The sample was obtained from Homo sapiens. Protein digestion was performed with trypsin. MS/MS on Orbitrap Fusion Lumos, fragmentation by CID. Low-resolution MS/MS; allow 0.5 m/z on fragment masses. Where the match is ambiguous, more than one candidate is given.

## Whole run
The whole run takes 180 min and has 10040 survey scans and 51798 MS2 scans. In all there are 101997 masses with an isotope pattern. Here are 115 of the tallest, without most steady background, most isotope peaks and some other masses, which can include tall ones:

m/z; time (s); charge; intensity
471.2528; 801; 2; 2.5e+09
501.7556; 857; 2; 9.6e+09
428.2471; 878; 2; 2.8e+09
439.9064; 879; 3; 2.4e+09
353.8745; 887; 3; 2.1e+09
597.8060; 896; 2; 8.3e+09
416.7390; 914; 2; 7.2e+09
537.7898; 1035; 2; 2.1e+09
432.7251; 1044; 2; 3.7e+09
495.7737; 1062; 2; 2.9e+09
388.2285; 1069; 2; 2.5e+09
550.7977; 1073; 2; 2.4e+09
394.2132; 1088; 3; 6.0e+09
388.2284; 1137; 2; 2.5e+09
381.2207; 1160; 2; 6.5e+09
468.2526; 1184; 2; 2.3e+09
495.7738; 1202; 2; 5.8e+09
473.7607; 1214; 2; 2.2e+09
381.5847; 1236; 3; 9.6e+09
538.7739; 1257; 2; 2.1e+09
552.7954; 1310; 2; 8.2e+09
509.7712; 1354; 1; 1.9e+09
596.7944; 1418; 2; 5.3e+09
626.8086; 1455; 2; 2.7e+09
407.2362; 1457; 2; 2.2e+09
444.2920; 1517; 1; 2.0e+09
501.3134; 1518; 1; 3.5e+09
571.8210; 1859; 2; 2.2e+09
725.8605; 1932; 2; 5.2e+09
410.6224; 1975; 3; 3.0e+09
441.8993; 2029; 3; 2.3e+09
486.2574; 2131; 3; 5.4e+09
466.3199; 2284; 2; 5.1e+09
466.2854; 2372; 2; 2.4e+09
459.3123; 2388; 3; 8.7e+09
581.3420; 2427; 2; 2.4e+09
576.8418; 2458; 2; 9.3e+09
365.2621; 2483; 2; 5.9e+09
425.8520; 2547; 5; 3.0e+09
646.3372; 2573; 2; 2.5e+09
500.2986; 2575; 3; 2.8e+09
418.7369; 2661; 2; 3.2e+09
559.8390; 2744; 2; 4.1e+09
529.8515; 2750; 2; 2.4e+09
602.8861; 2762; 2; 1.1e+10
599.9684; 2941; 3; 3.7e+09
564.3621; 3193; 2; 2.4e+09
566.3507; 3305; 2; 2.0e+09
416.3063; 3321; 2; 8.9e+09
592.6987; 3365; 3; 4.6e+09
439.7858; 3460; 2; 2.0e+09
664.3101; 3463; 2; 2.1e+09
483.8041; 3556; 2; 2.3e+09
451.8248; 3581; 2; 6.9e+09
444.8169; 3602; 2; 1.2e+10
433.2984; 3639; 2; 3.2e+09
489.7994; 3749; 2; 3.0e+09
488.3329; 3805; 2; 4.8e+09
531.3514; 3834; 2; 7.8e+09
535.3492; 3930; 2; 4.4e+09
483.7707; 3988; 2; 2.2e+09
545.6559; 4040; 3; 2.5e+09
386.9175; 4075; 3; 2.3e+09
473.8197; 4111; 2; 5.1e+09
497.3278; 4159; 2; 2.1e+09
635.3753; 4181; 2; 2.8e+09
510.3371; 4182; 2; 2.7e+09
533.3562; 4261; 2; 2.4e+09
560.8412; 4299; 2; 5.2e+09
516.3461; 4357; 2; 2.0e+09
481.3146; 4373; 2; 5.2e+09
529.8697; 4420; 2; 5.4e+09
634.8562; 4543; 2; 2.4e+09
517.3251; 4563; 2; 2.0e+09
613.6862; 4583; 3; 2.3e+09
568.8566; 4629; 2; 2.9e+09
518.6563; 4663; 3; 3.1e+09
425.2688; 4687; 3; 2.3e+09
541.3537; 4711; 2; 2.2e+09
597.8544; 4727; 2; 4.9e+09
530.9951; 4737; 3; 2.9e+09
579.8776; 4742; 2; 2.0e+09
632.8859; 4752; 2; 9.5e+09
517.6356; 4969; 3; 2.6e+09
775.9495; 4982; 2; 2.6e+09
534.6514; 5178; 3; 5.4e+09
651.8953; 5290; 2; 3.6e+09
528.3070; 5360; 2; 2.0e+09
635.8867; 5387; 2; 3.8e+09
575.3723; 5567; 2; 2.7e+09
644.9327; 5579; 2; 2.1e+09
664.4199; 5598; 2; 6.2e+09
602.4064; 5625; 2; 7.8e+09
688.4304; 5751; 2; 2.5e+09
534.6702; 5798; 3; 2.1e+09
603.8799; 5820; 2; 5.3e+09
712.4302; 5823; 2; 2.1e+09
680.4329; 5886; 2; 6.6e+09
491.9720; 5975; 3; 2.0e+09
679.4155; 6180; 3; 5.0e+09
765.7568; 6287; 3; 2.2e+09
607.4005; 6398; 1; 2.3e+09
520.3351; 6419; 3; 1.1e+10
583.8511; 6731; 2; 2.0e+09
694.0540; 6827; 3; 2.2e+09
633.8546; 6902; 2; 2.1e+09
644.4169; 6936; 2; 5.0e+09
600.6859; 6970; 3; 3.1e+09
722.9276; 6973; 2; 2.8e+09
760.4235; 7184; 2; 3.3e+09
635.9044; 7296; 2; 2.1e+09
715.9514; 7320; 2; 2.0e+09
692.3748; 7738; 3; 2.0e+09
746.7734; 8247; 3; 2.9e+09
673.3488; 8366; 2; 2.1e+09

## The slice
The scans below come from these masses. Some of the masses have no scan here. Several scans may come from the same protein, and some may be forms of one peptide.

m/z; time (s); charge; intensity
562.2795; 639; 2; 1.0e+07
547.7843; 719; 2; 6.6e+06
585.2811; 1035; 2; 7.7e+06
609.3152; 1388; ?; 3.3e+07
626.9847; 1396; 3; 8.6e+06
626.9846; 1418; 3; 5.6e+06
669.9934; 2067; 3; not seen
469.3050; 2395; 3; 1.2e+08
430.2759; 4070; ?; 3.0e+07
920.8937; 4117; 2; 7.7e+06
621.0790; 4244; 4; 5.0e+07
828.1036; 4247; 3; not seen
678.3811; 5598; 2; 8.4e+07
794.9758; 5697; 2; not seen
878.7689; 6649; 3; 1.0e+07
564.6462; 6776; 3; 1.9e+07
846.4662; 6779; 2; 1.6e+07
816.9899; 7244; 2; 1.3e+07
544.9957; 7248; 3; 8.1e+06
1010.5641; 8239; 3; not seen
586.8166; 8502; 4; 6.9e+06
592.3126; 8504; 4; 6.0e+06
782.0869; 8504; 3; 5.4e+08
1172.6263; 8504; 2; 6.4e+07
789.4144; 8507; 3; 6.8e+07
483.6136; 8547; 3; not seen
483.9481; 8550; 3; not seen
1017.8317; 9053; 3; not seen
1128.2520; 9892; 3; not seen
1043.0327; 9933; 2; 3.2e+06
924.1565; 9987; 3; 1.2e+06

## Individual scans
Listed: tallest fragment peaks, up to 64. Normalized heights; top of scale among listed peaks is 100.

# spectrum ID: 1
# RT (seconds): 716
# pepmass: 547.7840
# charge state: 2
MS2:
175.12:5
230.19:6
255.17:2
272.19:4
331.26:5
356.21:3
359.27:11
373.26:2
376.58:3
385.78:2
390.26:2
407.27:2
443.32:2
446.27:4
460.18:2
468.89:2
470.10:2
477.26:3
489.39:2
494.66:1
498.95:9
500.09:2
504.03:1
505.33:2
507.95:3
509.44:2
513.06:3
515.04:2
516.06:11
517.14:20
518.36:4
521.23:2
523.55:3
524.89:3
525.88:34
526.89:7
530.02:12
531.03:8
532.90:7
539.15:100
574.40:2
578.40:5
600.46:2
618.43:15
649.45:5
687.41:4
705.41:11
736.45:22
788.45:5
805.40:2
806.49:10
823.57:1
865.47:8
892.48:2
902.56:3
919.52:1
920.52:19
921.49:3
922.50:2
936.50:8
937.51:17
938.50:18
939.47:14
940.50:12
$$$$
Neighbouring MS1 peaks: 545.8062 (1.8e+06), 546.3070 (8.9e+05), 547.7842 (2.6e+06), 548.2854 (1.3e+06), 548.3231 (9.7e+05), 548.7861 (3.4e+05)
Suggested sequence: (tmt)-ESATSTNR
Reliability: secure
Protein: MSL complex subunit 3 (MSL3, Q8N5Y2)
Fragment matches: 175.12 -> y1; 390.26 -> y3; 477.26 -> y4; 578.40 -> y5; 649.45 -> y6; 736.45 -> y7; 359.27 -> b1; 446.27 -> b2; 618.43 -> b4; 705.41 -> b5; 806.49 -> b6; 920.52 -> b7; 272.19 -> y2-NH3; 687.41 -> b5-H2O; 788.45 -> b6-H2O; 902.56 -> b7-H2O; 331.26 -> a1; 489.39 -> a3; 892.48 -> a7; 539.15 -> p-H2O(2+); 921.49 -> b7 13C

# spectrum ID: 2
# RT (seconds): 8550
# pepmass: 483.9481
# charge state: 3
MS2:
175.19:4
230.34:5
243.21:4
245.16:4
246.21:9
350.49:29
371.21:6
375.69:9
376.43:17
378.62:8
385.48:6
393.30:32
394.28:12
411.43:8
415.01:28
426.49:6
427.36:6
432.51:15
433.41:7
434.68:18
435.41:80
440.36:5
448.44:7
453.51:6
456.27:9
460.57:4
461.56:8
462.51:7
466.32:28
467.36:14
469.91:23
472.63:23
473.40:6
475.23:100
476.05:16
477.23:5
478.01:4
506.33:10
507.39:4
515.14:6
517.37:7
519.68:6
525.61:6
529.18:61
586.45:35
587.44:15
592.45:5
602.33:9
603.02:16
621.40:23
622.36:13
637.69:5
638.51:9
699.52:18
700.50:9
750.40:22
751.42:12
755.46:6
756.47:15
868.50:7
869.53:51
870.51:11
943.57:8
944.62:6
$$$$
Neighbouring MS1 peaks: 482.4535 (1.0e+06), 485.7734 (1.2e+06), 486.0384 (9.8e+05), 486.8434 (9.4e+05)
Suggested sequence: (tmt)-ATALIEDIFAR picked at isotope +1
Reliability: secure
Protein: tRNA dimethylallyltransferase (TRIT1, Q9H3H1)
Fragment matches: 175.19 -> y1; 246.21 -> y2; 393.30 -> y3; 506.33 -> y4; 621.40 -> y5; 750.40 -> y6; 375.69 -> y6(2+); 432.51 -> y7(2+); 586.45 -> b4; 699.52 -> b5; 350.49 -> b5(2+); 415.01 -> b6(2+); 943.57 -> b7; 472.63 -> b7(2+); 529.18 -> b8(2+); 602.33 -> b9(2+); 394.28 -> y3 13C; 507.39 -> y4 13C; 587.44 -> b4 13C; 700.50 -> b5 13C; 751.42 -> y6 13C; 944.62 -> b7 13C

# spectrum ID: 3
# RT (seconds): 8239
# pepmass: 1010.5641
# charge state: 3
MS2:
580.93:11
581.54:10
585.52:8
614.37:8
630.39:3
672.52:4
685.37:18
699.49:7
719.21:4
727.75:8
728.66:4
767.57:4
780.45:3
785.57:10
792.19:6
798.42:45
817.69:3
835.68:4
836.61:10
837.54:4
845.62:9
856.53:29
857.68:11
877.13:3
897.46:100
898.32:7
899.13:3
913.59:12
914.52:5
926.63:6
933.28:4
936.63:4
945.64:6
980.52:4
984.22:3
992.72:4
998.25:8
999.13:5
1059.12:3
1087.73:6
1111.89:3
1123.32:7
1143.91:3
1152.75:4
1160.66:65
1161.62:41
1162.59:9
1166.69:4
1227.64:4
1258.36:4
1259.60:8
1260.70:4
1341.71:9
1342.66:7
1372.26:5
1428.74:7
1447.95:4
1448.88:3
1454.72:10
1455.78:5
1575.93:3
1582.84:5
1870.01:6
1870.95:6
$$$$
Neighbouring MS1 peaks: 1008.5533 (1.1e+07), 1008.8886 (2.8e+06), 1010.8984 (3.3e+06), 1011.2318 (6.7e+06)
Suggested sequence: (tmt)-ELISLAGPTDDIQSTVPQVHALNILR
Reliability: secure
Protein: tRNA (32-2'-O)-methyltransferase regulator THADA (THADA, Q6YHU6)
Fragment matches: 699.49 -> y6; 836.61 -> y7; 1160.66 -> y10; 580.93 -> y10(2+); 1259.60 -> y11; 630.39 -> y11(2+); 1447.95 -> y13; 1575.93 -> y14; 1059.12 -> y19(2+); 1087.73 -> y20(2+); 1123.32 -> y21(2+); 585.52 -> b3; 672.52 -> b4; 785.57 -> b5; 856.53 -> b6; 913.59 -> b7; 1341.71 -> b11; 1454.72 -> b12; 1582.84 -> b13; 792.19 -> b13(2+); 835.68 -> b14(2+); 1870.01 -> b16; 984.22 -> b17(2+); 1258.36 -> b22(2+); 767.57 -> b5-H2O; 992.72 -> b8-H2O; 877.13 -> b15-H2O(2+); 926.63 -> b16-H2O(2+); 837.54 -> y7 13C; 857.68 -> b6 13C; 914.52 -> b7 13C; 1161.62 -> y10 13C; 1260.70 -> y11 13C; 1342.66 -> b11 13C; 1448.88 -> y13 13C; 1455.78 -> b12 13C; 1870.95 -> b16 13C

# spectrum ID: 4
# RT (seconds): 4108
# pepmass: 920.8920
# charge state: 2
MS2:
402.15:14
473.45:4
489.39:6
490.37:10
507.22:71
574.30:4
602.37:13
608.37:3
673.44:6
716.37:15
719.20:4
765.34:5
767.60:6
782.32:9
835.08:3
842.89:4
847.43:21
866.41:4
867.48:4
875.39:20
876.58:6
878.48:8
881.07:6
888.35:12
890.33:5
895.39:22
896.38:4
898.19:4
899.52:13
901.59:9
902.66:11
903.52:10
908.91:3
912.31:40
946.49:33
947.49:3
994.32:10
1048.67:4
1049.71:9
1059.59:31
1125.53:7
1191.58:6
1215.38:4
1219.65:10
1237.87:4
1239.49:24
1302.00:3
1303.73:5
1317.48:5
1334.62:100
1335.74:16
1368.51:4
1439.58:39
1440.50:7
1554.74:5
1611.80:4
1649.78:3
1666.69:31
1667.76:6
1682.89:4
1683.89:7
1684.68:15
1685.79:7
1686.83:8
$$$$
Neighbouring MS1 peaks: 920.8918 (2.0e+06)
Suggested sequence: (tmt)-GDAENMVLC(cam)DGC(cam)DR
Reliability: secure
Protein: Bromodomain adjacent to zinc finger domain protein 1A (BAZ1A, Q9NRL2)
Fragment matches: 507.22 -> y4; 782.32 -> y6; 895.39 -> y7; 994.32 -> y8; 1125.53 -> y9; 1239.49 -> y10; 1368.51 -> y11; 1439.58 -> y12; 1554.74 -> y13; 402.15 -> b2; 602.37 -> b4; 716.37 -> b5; 847.43 -> b6; 946.49 -> b7; 1059.59 -> b8; 1219.65 -> b9; 1334.62 -> b10; 1666.69 -> b13; 765.34 -> y6-NH3; 1649.78 -> b13-NH3; 574.30 -> a4; 1191.58 -> a9; 912.31 -> p-H2O(2+); 896.38 -> y7 13C; 947.49 -> b7 13C; 1335.74 -> b10 13C; 1440.50 -> y12 13C; 1667.76 -> b13 13C

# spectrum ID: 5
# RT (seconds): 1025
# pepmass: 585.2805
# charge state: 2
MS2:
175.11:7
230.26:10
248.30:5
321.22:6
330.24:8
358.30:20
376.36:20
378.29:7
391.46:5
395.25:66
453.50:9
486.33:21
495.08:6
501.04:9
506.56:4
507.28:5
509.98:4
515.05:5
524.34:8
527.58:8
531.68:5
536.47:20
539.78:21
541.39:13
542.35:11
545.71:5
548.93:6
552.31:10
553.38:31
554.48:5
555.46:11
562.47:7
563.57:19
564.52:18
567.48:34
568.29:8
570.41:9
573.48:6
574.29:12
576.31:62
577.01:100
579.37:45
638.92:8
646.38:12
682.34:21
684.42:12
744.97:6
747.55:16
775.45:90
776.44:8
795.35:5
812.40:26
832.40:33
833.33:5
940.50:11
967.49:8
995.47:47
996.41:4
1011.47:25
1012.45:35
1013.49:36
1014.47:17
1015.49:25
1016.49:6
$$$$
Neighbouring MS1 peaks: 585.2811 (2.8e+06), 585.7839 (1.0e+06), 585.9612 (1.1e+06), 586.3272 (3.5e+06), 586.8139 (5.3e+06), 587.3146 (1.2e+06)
Suggested sequence: (tmt)-QQC(cam)EGYR
Reliability: secure
Protein: MICAL-like protein 2 (MICALL2, Q8IY33)
Fragment matches: 175.11 -> y1; 395.25 -> y3; 524.34 -> y4; 684.42 -> y5; 812.40 -> y6; 358.30 -> b1; 486.33 -> b2; 646.38 -> b3; 775.45 -> b4; 832.40 -> b5; 995.47 -> b6; 321.22 -> y2-NH3; 378.29 -> y3-NH3; 507.28 -> y4-NH3; 795.35 -> y6-NH3; 330.24 -> a1; 967.49 -> a6; 576.31 -> p-H2O(2+); 776.44 -> b4 13C; 833.33 -> b5 13C; 996.41 -> b6 13C

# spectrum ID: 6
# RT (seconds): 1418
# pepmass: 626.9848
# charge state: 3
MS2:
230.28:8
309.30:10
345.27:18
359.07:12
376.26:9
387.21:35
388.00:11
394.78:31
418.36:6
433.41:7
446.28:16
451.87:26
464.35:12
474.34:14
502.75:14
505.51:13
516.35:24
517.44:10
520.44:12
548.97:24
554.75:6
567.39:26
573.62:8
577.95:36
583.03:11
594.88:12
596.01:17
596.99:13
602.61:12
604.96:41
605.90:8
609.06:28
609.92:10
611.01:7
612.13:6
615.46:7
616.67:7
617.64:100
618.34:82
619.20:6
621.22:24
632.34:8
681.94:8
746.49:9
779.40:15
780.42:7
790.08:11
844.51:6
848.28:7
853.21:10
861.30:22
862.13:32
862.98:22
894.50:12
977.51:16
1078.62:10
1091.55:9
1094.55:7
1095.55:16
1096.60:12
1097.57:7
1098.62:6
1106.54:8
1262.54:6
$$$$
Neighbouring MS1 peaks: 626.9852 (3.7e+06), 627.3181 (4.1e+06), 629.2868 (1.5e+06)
Suggested sequence: (tmt)-RASEDSEEEPSGK(tmt)
Reliability: secure
Protein: MICAL-like protein 2 (MICALL2, Q8IY33)
Fragment matches: 376.26 -> y1; 433.41 -> y2; 520.44 -> y3; 617.64 -> y4; 309.30 -> y4(2+); 746.49 -> y5; 1091.55 -> y8; 394.78 -> b5(2+); 567.39 -> b8(2+); 1262.54 -> b9; 594.88 -> y9-H2O(2+); 516.35 -> a3; 502.75 -> b7(2+) or y7(2+); 621.22 -> p-H2O(3+)

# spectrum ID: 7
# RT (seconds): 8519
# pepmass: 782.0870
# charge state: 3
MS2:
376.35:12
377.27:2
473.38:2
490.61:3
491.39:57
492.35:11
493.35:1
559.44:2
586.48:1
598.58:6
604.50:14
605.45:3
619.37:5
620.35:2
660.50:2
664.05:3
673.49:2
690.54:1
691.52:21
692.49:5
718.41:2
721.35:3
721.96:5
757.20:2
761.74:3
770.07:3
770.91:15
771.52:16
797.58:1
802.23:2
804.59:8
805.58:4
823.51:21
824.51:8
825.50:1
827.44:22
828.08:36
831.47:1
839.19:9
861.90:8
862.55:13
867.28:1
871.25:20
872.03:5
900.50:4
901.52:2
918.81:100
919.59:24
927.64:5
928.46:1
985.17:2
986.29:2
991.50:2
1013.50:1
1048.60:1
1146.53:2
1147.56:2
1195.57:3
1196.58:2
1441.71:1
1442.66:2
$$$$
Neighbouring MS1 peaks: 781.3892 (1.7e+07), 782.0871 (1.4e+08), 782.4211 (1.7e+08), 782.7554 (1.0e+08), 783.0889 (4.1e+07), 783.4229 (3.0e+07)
Suggested sequence: (tmt)-TDITYPAGFMDVISIDK(tmt)
Reliability: secure
Protein: Small ribosomal subunit protein eS4, X isoform (RPS4X, P62701)
Fragment matches: 376.35 -> y1; 491.39 -> y2; 604.50 -> y3; 691.52 -> y4; 804.59 -> y5; 761.74 -> y12(2+); 559.44 -> b3; 660.50 -> b4; 823.51 -> b5; 1048.60 -> b8; 1195.57 -> b9; 598.58 -> b9(2+); 664.05 -> b10(2+); 721.35 -> b11(2+); 770.91 -> b12(2+); 827.44 -> b13(2+); 871.25 -> b14(2+); 927.64 -> b15(2+); 473.38 -> y2-H2O; 918.81 -> b15-H2O(2+); 377.27 -> y1 13C; 492.35 -> y2 13C; 605.45 -> y3 13C; 692.49 -> y4 13C; 824.51 -> b5 13C; 1196.58 -> b9 13C

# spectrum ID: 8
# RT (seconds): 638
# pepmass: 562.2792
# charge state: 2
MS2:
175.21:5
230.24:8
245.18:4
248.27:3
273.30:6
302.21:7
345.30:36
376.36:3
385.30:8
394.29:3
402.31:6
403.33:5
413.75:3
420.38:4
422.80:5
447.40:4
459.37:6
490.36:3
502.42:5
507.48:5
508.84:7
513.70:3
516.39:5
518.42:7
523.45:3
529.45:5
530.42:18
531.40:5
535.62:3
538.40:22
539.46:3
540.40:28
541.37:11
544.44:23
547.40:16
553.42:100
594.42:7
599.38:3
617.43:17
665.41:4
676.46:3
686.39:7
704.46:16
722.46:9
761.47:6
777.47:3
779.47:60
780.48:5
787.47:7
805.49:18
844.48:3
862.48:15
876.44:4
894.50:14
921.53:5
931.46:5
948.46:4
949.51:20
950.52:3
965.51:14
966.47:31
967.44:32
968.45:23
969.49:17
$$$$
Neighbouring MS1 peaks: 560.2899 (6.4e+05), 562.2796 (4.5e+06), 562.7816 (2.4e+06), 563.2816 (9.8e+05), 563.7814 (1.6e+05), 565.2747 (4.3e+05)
Suggested sequence: (tmt)-DGGASSTGSR
Reliability: secure
Protein: Multiple inositol polyphosphate phosphatase 1 (MINPP1, Q9UNW1)
Fragment matches: 175.21 -> y1; 420.38 -> y4; 507.48 -> y5; 594.42 -> y6; 665.41 -> y7; 722.46 -> y8; 779.47 -> y9; 345.30 -> b1; 459.37 -> b3; 530.42 -> b4; 617.43 -> b5; 704.46 -> b6; 805.49 -> b7; 862.48 -> b8; 949.51 -> b9; 302.21 -> y3-NH3; 490.36 -> y5-NH3; 761.47 -> y9-H2O; 599.38 -> b5-H2O; 686.39 -> b6-H2O; 787.47 -> b7-H2O; 844.48 -> b8-H2O; 931.46 -> b9-H2O; 502.42 -> a4; 676.46 -> a6; 777.47 -> a7; 921.53 -> a9; 553.42 -> p-H2O(2+); 531.40 -> b4 13C; 780.48 -> y9 13C; 950.52 -> b9 13C

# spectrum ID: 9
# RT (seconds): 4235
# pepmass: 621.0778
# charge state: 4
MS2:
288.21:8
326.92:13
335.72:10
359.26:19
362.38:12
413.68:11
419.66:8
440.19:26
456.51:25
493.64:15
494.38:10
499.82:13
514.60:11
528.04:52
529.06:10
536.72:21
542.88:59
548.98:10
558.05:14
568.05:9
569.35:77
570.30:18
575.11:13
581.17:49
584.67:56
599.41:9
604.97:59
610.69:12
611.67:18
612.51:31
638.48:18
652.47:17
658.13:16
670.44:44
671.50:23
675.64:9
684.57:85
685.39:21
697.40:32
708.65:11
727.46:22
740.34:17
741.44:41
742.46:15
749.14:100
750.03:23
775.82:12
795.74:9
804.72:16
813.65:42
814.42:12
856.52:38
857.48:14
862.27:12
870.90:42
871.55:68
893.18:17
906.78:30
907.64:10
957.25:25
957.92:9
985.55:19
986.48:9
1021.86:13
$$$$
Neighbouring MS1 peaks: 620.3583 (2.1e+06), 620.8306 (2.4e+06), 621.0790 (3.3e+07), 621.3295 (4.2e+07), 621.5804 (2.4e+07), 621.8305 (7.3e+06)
Suggested sequence: (tmt)-EPLTADEEEALK(tmt)QEHQR
Reliability: secure
Protein: Bromodomain adjacent to zinc finger domain protein 1A (BAZ1A, Q9NRL2)
Fragment matches: 440.19 -> y3; 697.40 -> y5; 528.04 -> y6(2+); 584.67 -> y7(2+); 684.57 -> y9(2+); 749.14 -> y10(2+); 813.65 -> y11(2+); 542.88 -> y11(3+); 870.90 -> y12(2+); 581.17 -> y12(3+); 906.78 -> y13(2+); 604.97 -> y13(3+); 359.26 -> b1; 670.44 -> b4; 741.44 -> b5; 856.52 -> b6; 985.55 -> b7; 558.05 -> b8(2+); 658.13 -> b10(2+); 893.18 -> b12(2+); 1021.86 -> b14(2+); 652.47 -> b4-H2O; 548.98 -> b8-H2O(2+); 569.35 -> y4 or b3; 957.25 -> b13(2+) or y14(2+); 671.50 -> b4 13C; 742.46 -> b5 13C; 857.48 -> b6 13C; 986.48 -> b7 13C

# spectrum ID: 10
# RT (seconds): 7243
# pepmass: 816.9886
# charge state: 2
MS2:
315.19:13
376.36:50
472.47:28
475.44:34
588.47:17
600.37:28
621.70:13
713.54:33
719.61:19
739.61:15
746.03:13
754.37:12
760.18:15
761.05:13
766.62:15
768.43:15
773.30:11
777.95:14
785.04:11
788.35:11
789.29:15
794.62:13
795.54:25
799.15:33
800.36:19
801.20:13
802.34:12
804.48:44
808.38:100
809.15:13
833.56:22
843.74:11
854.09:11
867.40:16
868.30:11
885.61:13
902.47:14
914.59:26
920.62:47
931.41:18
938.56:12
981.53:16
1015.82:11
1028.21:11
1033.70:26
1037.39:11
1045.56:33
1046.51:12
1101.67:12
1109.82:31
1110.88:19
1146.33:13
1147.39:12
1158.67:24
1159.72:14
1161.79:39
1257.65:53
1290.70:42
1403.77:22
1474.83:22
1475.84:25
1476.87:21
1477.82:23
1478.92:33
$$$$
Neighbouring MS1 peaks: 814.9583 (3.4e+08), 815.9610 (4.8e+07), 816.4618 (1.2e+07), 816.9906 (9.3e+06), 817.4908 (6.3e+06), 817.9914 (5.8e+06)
Suggested sequence: (tmt)-IEQLSNMIVK(tmt)
Reliability: secure
Protein: Transforming growth factor beta-2 proprotein (TGFB2, P61812)
Fragment matches: 376.36 -> y1; 475.44 -> y2; 588.47 -> y3; 719.61 -> y4; 833.56 -> y5; 920.62 -> y6; 1033.70 -> y7; 1161.79 -> y8; 1290.70 -> y9; 472.47 -> b2; 600.37 -> b3; 713.54 -> b4; 914.59 -> b6; 1045.56 -> b7; 1158.67 -> b8; 1257.65 -> b9; 808.38 -> p-H2O(2+); 1046.51 -> b7 13C; 1159.72 -> b8 13C

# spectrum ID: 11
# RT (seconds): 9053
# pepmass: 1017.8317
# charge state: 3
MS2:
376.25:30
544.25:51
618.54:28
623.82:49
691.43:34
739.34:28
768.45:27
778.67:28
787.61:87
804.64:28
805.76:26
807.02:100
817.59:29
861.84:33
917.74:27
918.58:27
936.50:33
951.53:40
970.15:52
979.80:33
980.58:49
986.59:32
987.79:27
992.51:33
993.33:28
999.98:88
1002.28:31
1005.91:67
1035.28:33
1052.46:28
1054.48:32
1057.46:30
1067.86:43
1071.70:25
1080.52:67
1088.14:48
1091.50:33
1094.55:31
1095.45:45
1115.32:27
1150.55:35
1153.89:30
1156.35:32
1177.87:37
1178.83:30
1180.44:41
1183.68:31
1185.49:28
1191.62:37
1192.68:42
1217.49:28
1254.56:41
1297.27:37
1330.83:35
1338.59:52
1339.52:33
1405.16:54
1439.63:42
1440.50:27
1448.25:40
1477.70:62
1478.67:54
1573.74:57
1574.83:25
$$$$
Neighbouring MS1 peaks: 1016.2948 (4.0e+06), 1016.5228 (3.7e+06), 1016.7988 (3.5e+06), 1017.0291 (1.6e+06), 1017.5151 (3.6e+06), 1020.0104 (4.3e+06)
Suggested sequence: (tmt)-IAEQDFSYFFPDDPPTFIFSPANR picked at isotope +1
Reliability: probable
Protein: Bromodomain adjacent to zinc finger domain protein 1A (BAZ1A, Q9NRL2)
Fragment matches: 544.25 -> y5; 691.43 -> y6; 804.64 -> y7; 951.53 -> y8; 1052.46 -> y9; 1573.74 -> y14; 787.61 -> y14(2+); 1183.68 -> b8; 1330.83 -> b9; 1477.70 -> b10; 999.98 -> b15(2+); 1180.44 -> b18(2+); 768.45 -> b5-H2O; 1115.32 -> b17-H2O(2+); 739.34 -> y13(2+) or b10(2+); 1254.56 -> y21(2+) or b19(2+); 1478.67 -> b10 13C

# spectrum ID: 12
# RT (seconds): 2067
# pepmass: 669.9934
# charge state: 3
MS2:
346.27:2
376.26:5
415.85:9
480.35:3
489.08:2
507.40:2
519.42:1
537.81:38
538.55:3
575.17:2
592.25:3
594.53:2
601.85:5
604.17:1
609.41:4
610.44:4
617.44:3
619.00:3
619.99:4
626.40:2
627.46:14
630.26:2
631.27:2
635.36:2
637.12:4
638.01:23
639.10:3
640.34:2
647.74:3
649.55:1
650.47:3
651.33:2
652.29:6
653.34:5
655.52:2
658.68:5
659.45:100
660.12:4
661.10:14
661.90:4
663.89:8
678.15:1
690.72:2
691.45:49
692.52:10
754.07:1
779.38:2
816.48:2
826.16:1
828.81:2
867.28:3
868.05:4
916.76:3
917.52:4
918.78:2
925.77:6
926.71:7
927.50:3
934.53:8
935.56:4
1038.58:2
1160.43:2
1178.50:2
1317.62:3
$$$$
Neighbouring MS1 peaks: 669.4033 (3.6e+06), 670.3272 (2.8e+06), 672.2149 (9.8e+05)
Suggested sequence: (tmt)-AEREDEDQDPSMK(tmt)
Reliability: secure
Protein: Kinesin-like protein KIF13B (KIF13B, Q9NQT8)
Fragment matches: 376.26 -> y1; 507.40 -> y2; 594.53 -> y3; 691.45 -> y4; 346.27 -> y4(2+); 934.53 -> y6; 1178.50 -> y8; 415.85 -> b5(2+); 480.35 -> b6(2+); 537.81 -> b7(2+); 601.85 -> b8(2+); 1317.62 -> b9; 659.45 -> b9(2+); 917.52 -> y6-NH3; 692.52 -> y4 13C; 935.56 -> y6 13C

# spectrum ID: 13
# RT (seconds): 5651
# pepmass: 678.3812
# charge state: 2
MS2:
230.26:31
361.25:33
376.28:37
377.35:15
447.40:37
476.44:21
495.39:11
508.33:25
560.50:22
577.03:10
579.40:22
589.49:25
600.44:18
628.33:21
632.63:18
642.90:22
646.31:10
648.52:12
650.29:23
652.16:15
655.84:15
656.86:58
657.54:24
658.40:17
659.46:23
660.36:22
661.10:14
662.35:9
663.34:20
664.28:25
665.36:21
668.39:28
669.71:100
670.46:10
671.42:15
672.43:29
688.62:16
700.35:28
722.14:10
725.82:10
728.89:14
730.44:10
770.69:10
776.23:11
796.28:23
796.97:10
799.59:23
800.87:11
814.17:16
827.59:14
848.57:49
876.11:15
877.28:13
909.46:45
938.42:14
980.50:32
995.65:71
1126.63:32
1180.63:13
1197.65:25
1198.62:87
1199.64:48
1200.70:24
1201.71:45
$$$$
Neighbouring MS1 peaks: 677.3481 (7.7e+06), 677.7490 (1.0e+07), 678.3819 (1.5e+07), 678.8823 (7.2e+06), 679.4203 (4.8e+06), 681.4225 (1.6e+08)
Suggested sequence: (tmt)-MFC(cam)QLAK(tmt)
Reliability: secure
Protein: Cellular tumor antigen p53 (TP53, P04637)
Fragment matches: 376.28 -> y1; 447.40 -> y2; 560.50 -> y3; 688.62 -> y4; 848.57 -> y5; 995.65 -> y6; 361.25 -> b1; 508.33 -> b2; 668.39 -> b3; 796.28 -> b4; 909.46 -> b5; 980.50 -> b6; 650.29 -> b3-H2O; 669.71 -> p-H2O(2+)

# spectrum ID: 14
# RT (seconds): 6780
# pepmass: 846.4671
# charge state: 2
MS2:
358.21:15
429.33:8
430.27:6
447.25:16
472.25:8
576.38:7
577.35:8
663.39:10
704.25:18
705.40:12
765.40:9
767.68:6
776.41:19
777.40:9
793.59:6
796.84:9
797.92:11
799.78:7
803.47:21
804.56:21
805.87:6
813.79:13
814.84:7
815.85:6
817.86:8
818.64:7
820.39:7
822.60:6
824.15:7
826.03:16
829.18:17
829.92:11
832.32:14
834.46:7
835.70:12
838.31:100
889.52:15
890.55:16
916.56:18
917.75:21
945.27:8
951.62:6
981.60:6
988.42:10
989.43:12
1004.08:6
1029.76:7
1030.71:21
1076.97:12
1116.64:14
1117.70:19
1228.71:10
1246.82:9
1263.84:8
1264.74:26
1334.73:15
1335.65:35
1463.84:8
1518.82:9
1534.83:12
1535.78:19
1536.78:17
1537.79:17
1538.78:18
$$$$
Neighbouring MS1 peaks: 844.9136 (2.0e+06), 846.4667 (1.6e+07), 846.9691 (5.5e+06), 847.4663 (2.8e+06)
Suggested sequence: (tmt)-QAFQVILSESANR
Reliability: secure
Protein: Mitoguardin 1 (MIGA1, Q8NAN2)
Fragment matches: 447.25 -> y4; 663.39 -> y6; 776.41 -> y7; 889.52 -> y8; 988.42 -> y9; 1263.84 -> y11; 1334.73 -> y12; 358.21 -> b1; 429.33 -> b2; 803.47 -> b5; 916.56 -> b6; 1029.76 -> b7; 1228.71 -> b9-NH3; 1116.64 -> y10 or b8; 838.31 -> p-NH3(2+); 777.40 -> y7 13C

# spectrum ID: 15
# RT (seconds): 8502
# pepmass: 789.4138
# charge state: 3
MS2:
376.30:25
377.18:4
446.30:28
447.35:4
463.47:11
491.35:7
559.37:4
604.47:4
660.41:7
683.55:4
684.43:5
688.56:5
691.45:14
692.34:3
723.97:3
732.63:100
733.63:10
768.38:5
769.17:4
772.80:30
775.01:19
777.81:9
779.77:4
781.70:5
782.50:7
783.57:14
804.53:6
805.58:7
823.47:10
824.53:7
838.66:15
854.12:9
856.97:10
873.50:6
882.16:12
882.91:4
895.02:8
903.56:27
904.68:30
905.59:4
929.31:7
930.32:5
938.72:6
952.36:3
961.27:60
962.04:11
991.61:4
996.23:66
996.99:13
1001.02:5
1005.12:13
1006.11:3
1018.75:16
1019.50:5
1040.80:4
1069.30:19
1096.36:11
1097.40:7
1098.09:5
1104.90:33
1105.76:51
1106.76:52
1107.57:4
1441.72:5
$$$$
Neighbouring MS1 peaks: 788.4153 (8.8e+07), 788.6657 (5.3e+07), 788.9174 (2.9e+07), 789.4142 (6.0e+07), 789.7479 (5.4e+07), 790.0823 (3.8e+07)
Compared with scan 7, the neutral mass is about 21.98 Da heavier. Shared peaks include that scan's b3, b4, b5, y1, y2, y3, y4 and y5. Shifted by that mass, divided by the ion's charge: scan 7's b11(2+) to 732.63, b13(2+) to 838.66, b14(2+) to 882.16, b15(2+) to 938.72.
Suggested sequence: (tmt)-TDITYPAGFMDVISIDK(tmt) and a sodium ion in place of a proton (+21.982 Da), position not fixed by the fragments
Reliability: probable
Protein: Small ribosomal subunit protein eS4, X isoform (RPS4X, P62701)
Fragment matches: 376.30 -> y1; 491.35 -> y2; 604.47 -> y3; 691.45 -> y4; 804.53 -> y5; 903.56 -> y6; 688.56 -> y10(2+); 854.12 -> y13(2+); 904.68 -> y14(2+); 961.27 -> y15(2+); 1018.75 -> y16(2+); 446.30 -> b2; 559.37 -> b3; 660.41 -> b4; 823.47 -> b5; 991.61 -> b7; 732.63 -> b11(2+); 838.66 -> b13(2+); 882.16 -> b14(2+); 938.72 -> b15(2+); 996.23 -> b16(2+); 772.80 -> y12(2+) or b12-H2O(2+); 783.57 -> p-H2O(3+); 377.18 -> y1 13C; 447.35 -> b2 13C; 692.34 -> y4 13C

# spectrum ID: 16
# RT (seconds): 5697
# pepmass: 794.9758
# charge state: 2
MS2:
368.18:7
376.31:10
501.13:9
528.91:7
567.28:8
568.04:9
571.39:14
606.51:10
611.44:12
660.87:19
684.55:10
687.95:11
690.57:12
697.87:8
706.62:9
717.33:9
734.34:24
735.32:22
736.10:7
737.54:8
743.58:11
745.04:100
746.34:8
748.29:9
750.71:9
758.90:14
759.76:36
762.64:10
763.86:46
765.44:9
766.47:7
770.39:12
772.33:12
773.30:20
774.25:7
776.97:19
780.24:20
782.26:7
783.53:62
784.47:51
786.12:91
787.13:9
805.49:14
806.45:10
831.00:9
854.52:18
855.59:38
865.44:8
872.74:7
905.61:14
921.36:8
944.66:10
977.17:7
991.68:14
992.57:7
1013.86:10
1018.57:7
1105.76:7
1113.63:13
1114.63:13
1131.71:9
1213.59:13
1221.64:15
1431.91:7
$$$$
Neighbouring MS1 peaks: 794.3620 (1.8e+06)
Suggested sequence: (tmt)-EVLINGQMVK(tmt)
Reliability: secure
Protein: Palmitoyltransferase ZDHHC18 (ZDHHC18, Q9NUE0)
Fragment matches: 376.31 -> y1; 606.51 -> y3; 734.34 -> y4; 905.61 -> y6; 1018.57 -> y7; 1131.71 -> y8; 571.39 -> b3; 684.55 -> b4; 855.59 -> b6; 1213.59 -> b9; 786.12 -> p-H2O(2+)

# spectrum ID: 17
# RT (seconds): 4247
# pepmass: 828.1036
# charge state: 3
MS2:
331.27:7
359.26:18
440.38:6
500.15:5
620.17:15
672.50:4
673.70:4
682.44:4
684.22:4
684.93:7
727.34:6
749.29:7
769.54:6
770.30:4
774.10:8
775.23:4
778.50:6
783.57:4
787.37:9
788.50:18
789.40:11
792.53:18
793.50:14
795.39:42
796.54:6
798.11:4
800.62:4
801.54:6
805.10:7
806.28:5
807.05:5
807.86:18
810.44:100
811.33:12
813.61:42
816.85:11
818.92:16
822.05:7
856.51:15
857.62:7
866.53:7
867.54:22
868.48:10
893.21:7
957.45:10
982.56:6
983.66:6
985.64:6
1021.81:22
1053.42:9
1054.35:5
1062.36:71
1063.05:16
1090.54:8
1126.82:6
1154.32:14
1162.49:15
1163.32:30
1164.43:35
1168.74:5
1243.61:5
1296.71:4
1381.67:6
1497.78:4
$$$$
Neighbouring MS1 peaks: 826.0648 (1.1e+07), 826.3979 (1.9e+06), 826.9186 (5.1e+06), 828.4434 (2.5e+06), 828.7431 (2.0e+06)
Suggested sequence: (tmt)-EPLTADEEEALK(tmt)QEHQR picked at isotope +1
Reliability: favoured
Close rivals: (tmt)-EPLTADEEEALK(tmt)Q(deam)EHQR, outside chance
Protein: Bromodomain adjacent to zinc finger domain protein 1A (BAZ1A, Q9NRL2)
Fragment matches (best match): 440.38 -> y3; 620.17 -> y8(2+); 813.61 -> y11(2+); 1062.36 -> y16(2+); 359.26 -> b1; 856.51 -> b6; 985.64 -> b7; 1243.61 -> b9; 893.21 -> b12(2+); 1021.81 -> b14(2+); 1154.32 -> b16(2+); 1296.71 -> b10-H2O; 331.27 -> a1; 1053.42 -> y16-H2O(2+) or y16-NH3(2+); 857.62 -> b6 13C

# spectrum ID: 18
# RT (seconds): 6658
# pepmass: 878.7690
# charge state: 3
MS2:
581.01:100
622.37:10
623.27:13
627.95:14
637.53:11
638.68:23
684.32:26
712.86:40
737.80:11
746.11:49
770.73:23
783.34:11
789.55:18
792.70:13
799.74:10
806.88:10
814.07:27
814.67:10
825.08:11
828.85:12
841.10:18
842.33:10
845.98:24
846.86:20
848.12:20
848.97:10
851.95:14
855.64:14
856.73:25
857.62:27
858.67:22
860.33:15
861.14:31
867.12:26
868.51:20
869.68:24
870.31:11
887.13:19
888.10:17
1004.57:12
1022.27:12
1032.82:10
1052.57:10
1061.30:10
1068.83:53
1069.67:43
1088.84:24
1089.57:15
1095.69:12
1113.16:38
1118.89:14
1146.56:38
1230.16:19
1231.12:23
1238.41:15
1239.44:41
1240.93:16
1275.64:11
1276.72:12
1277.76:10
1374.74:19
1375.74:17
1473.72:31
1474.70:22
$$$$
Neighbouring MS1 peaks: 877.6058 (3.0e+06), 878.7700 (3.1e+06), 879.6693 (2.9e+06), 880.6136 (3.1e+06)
Suggested sequence: (tmt)-IFC(cam)C(cam)HGGLSPDLQSMEQIRR picked at isotope +1
Reliability: outside chance
Protein: Serine/threonine-protein phosphatase PP1-beta catalytic subunit (PPP1CB, P62140) (or a close relative), if the peptide is right
Fragment matches: 581.01 -> y9(2+); 1275.64 -> y10; 638.68 -> y10(2+); 1004.57 -> b6; 1061.30 -> b7; 1473.72 -> b11; 1095.69 -> b17(2+); 1230.16 -> b19(2+); 622.37 -> a3; 1474.70 -> b11 13C

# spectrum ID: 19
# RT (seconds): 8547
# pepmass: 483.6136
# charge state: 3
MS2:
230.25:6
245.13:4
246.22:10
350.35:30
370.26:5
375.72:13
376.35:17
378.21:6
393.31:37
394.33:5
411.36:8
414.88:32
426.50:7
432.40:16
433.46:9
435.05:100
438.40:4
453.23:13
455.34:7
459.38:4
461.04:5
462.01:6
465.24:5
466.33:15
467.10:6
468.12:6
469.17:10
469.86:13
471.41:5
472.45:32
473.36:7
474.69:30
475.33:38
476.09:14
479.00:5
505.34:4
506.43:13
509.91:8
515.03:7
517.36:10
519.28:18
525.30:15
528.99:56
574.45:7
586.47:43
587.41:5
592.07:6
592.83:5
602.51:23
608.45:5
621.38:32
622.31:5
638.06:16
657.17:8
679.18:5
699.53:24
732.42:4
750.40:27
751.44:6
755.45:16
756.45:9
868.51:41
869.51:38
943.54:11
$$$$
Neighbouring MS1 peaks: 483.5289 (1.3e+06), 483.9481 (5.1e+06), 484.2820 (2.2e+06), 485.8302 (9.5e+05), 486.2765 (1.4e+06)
Suggested sequence: (tmt)-ATALIEDIFAR
Reliability: secure
Protein: tRNA dimethylallyltransferase (TRIT1, Q9H3H1)
Fragment matches: 246.22 -> y2; 393.31 -> y3; 506.43 -> y4; 621.38 -> y5; 750.40 -> y6; 375.72 -> y6(2+); 432.40 -> y7(2+); 586.47 -> b4; 699.53 -> b5; 350.35 -> b5(2+); 414.88 -> b6(2+); 943.54 -> b7; 472.45 -> b7(2+); 528.99 -> b8(2+); 602.51 -> b9(2+); 638.06 -> b10(2+); 732.42 -> y6-H2O; 455.34 -> b3-H2O; 394.33 -> y3 13C; 587.41 -> b4 13C; 622.31 -> y5 13C; 751.44 -> y6 13C

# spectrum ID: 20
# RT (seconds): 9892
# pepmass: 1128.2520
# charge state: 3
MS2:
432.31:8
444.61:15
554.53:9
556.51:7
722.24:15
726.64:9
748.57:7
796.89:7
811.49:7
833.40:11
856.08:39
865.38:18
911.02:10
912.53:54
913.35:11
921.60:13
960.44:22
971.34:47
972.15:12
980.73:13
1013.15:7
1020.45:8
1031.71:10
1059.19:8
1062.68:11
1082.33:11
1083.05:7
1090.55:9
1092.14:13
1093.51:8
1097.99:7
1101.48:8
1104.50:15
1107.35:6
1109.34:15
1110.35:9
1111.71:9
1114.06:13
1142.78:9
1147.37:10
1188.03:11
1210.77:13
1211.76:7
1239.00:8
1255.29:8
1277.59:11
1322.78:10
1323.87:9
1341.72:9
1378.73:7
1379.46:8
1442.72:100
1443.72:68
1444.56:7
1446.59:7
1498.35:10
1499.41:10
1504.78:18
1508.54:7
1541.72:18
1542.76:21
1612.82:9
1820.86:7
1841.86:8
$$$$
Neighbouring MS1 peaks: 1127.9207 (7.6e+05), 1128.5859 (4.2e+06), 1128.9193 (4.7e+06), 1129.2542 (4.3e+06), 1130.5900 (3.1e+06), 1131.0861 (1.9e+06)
Suggested sequence: (tmt)-TIPSQILEVMGDQSLVPYASDLLETMFR
Reliability: probable
Protein: tRNA (32-2'-O)-methyltransferase regulator THADA (THADA, Q6YHU6)
Fragment matches: 554.53 -> y4; 1442.72 -> y12; 1541.72 -> y13; 1210.77 -> b9; 1341.72 -> b10; 865.38 -> b14(2+); 1841.86 -> b15; 921.60 -> b15(2+); 971.34 -> b16(2+); 1101.48 -> b18(2+); 856.08 -> b14-H2O(2+); 912.53 -> b15-H2O(2+); 1092.14 -> b18-H2O(2+); 1111.71 -> b8 or y9; 1211.76 -> b9 13C; 1443.72 -> y12 13C; 1542.76 -> y13 13C

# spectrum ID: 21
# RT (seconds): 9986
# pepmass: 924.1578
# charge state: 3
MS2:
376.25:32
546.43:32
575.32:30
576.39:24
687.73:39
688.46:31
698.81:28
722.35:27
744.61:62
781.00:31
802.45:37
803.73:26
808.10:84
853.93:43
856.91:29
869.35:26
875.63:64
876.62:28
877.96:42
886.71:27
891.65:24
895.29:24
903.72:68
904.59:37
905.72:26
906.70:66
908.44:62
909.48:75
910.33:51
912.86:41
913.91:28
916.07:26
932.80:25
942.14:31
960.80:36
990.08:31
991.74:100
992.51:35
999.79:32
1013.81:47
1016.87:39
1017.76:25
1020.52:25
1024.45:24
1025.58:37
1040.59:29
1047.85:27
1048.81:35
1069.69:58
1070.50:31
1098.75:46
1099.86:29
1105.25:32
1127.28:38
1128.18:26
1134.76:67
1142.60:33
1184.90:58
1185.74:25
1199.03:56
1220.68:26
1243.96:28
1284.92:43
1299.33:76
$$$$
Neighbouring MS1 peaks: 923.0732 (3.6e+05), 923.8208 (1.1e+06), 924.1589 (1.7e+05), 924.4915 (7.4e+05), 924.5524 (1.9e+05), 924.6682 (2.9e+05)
Suggested sequence: (tmt)-GLPYAATIEDILDFLGEFATDIR picked at isotope +1
Reliability: favoured
Protein: Epithelial splicing regulatory protein 1 (ESRP1, Q6NXG1), if the peptide is right
Fragment matches: 575.32 -> y5; 722.35 -> y6; 908.44 -> y8; 698.81 -> y12(2+); 1020.52 -> y18(2+); 802.45 -> b6; 903.72 -> b7; 1016.87 -> b8; 687.73 -> b11(2+); 891.65 -> y8-NH3; 904.59 -> b7 13C; 1017.76 -> b8 13C

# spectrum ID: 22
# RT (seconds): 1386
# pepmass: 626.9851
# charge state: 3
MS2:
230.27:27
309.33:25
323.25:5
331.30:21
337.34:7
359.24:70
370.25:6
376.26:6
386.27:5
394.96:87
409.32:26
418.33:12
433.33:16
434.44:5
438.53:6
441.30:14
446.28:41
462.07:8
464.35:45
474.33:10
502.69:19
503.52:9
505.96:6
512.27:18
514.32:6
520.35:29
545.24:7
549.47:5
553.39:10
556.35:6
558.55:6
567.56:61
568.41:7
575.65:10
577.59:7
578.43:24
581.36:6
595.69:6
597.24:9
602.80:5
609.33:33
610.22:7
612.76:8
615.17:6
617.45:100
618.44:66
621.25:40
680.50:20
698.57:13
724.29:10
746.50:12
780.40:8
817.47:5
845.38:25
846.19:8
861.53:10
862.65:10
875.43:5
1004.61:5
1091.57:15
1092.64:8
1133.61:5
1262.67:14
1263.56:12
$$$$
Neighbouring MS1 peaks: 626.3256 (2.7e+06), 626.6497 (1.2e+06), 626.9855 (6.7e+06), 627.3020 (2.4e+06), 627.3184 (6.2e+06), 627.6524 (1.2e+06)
The same precursor as scan 6. Recurring here: that scan's b9, y1, y2, y3, y4, y4(2+), y5 and y8.
Suggested sequence: (tmt)-RASEDSEEEPSGK(tmt)
Reliability: secure
Protein: MICAL-like protein 2 (MICALL2, Q8IY33)
Fragment matches: 376.26 -> y1; 433.33 -> y2; 520.35 -> y3; 617.45 -> y4; 309.33 -> y4(2+); 746.50 -> y5; 1091.57 -> y8; 386.27 -> b1; 337.34 -> b4(2+); 394.96 -> b5(2+); 1133.61 -> b8; 567.56 -> b8(2+); 1262.67 -> b9; 680.50 -> b10(2+); 724.29 -> b11(2+); 359.24 -> y1-NH3; 502.69 -> b7(2+) or y7(2+); 621.25 -> p-H2O(3+); 434.44 -> y2 13C; 1092.64 -> y8 13C; 1263.56 -> b9 13C

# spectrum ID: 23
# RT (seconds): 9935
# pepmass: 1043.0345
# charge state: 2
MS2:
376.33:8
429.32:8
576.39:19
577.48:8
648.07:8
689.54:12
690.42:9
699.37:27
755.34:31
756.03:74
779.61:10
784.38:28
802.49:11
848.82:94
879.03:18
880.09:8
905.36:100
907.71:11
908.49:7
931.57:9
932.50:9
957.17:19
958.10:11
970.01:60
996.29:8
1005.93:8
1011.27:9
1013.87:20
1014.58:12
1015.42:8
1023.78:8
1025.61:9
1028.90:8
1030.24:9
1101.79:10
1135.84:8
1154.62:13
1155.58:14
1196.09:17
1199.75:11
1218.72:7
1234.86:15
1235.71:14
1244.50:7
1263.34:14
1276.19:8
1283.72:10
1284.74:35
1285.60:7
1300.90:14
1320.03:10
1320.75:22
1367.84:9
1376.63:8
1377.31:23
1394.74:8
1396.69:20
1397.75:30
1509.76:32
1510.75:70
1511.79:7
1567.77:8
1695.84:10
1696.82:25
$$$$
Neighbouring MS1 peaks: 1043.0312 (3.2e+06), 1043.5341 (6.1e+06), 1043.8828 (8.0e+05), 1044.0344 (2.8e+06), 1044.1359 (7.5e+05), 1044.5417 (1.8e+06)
Suggested sequence: (tmt)-WYITDFVELLGELEE
Reliability: probable
Protein: Phosphoserine phosphatase (PSPH, P78330)
Fragment matches: 576.39 -> y5; 689.54 -> y6; 802.49 -> y7; 931.57 -> y8; 1154.62 -> b7; 1283.72 -> b8; 1396.69 -> b9; 1509.76 -> b10; 1695.84 -> b12; 784.38 -> y7-H2O; 577.48 -> y5 13C

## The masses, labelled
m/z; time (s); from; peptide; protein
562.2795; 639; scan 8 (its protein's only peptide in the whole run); (tmt)-DGGASSTGSR; MINPP1 (rests on one peptide)
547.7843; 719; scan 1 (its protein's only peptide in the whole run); (tmt)-ESATSTNR; MSL3 (rests on one peptide)
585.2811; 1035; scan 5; (tmt)-QQC(cam)EGYR; MICALL2
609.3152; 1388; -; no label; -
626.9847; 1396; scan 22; (tmt)-RASEDSEEEPSGK(tmt); MICALL2
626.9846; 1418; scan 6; (tmt)-RASEDSEEEPSGK(tmt); MICALL2
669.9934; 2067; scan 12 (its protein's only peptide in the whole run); (tmt)-AEREDEDQDPSMK(tmt); KIF13B (rests on one peptide)
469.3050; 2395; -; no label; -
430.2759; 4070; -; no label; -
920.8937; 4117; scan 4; (tmt)-GDAENMVLC(cam)DGC(cam)DR; BAZ1A
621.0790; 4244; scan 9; (tmt)-EPLTADEEEALK(tmt)QEHQR; BAZ1A
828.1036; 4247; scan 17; (tmt)-EPLTADEEEALK(tmt)QEHQR picked at isotope +1 (uncertain); BAZ1A
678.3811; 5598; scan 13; (tmt)-MFC(cam)QLAK(tmt); TP53
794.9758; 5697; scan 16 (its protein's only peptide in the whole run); (tmt)-EVLINGQMVK(tmt); ZDHHC18 (rests on one peptide)
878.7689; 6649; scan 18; (tmt)-IFC(cam)C(cam)HGGLSPDLQSMEQIRR picked at isotope +1 (only a guess); PPP1CB (or a close relative), if the peptide is right
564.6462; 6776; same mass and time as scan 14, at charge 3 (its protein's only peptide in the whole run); (tmt)-QAFQVILSESANR; MIGA1 (rests on one peptide)
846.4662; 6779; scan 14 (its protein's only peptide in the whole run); (tmt)-QAFQVILSESANR; MIGA1 (rests on one peptide)
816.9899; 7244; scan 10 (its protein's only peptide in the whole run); (tmt)-IEQLSNMIVK(tmt); TGFB2 (rests on one peptide)
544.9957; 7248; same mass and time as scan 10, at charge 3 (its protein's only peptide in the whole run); (tmt)-IEQLSNMIVK(tmt); TGFB2 (rests on one peptide)
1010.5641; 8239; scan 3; (tmt)-ELISLAGPTDDIQSTVPQVHALNILR; THADA
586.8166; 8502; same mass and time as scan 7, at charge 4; (tmt)-TDITYPAGFMDVISIDK(tmt); RPS4X
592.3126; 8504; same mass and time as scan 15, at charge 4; (tmt)-TDITYPAGFMDVISIDK(tmt) plus a sodium ion in place of a proton (+21.982 Da), site not determined; RPS4X
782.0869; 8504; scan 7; (tmt)-TDITYPAGFMDVISIDK(tmt); RPS4X
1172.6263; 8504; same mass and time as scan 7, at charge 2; (tmt)-TDITYPAGFMDVISIDK(tmt); RPS4X
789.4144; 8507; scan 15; (tmt)-TDITYPAGFMDVISIDK(tmt), carrying a sodium ion in place of a proton (+21.982 Da) at an undetermined site; RPS4X
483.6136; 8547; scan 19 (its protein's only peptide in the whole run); (tmt)-ATALIEDIFAR; TRIT1 (rests on one peptide)
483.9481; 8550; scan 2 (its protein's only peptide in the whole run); (tmt)-ATALIEDIFAR picked at isotope +1; TRIT1 (rests on one peptide)
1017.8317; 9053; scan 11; (tmt)-IAEQDFSYFFPDDPPTFIFSPANR picked at isotope +1; BAZ1A
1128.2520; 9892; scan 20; (tmt)-TIPSQILEVMGDQSLVPYASDLLETMFR; THADA
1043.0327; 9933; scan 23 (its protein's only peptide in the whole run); (tmt)-WYITDFVELLGELEE; PSPH (rests on one peptide)
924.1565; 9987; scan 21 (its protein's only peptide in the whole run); (tmt)-GLPYAATIEDILDFLGEFATDIR picked at isotope +1 (uncertain); ESRP1, if the peptide is right (rests on one peptide)

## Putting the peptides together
- Scans 3 and 20: 2 peptides of tRNA (32-2'-O)-methyltransferase regulator THADA (THADA, Q6YHU6). These scans cover residues 476-503 and 1190-1215 of its 1953 residues.
- Scans 4, 9, 11 and 17: 3 peptides of Bromodomain adjacent to zinc finger domain protein 1A (BAZ1A, Q9NRL2). These scans cover residues 251-274, 768-784 and 1158-1171 of its 1556 residues.
- Scans 5, 6 and 22: 2 peptides of MICAL-like protein 2 (MICALL2, Q8IY33). These scans cover residues 13-19 and 120-132 of its 904 residues.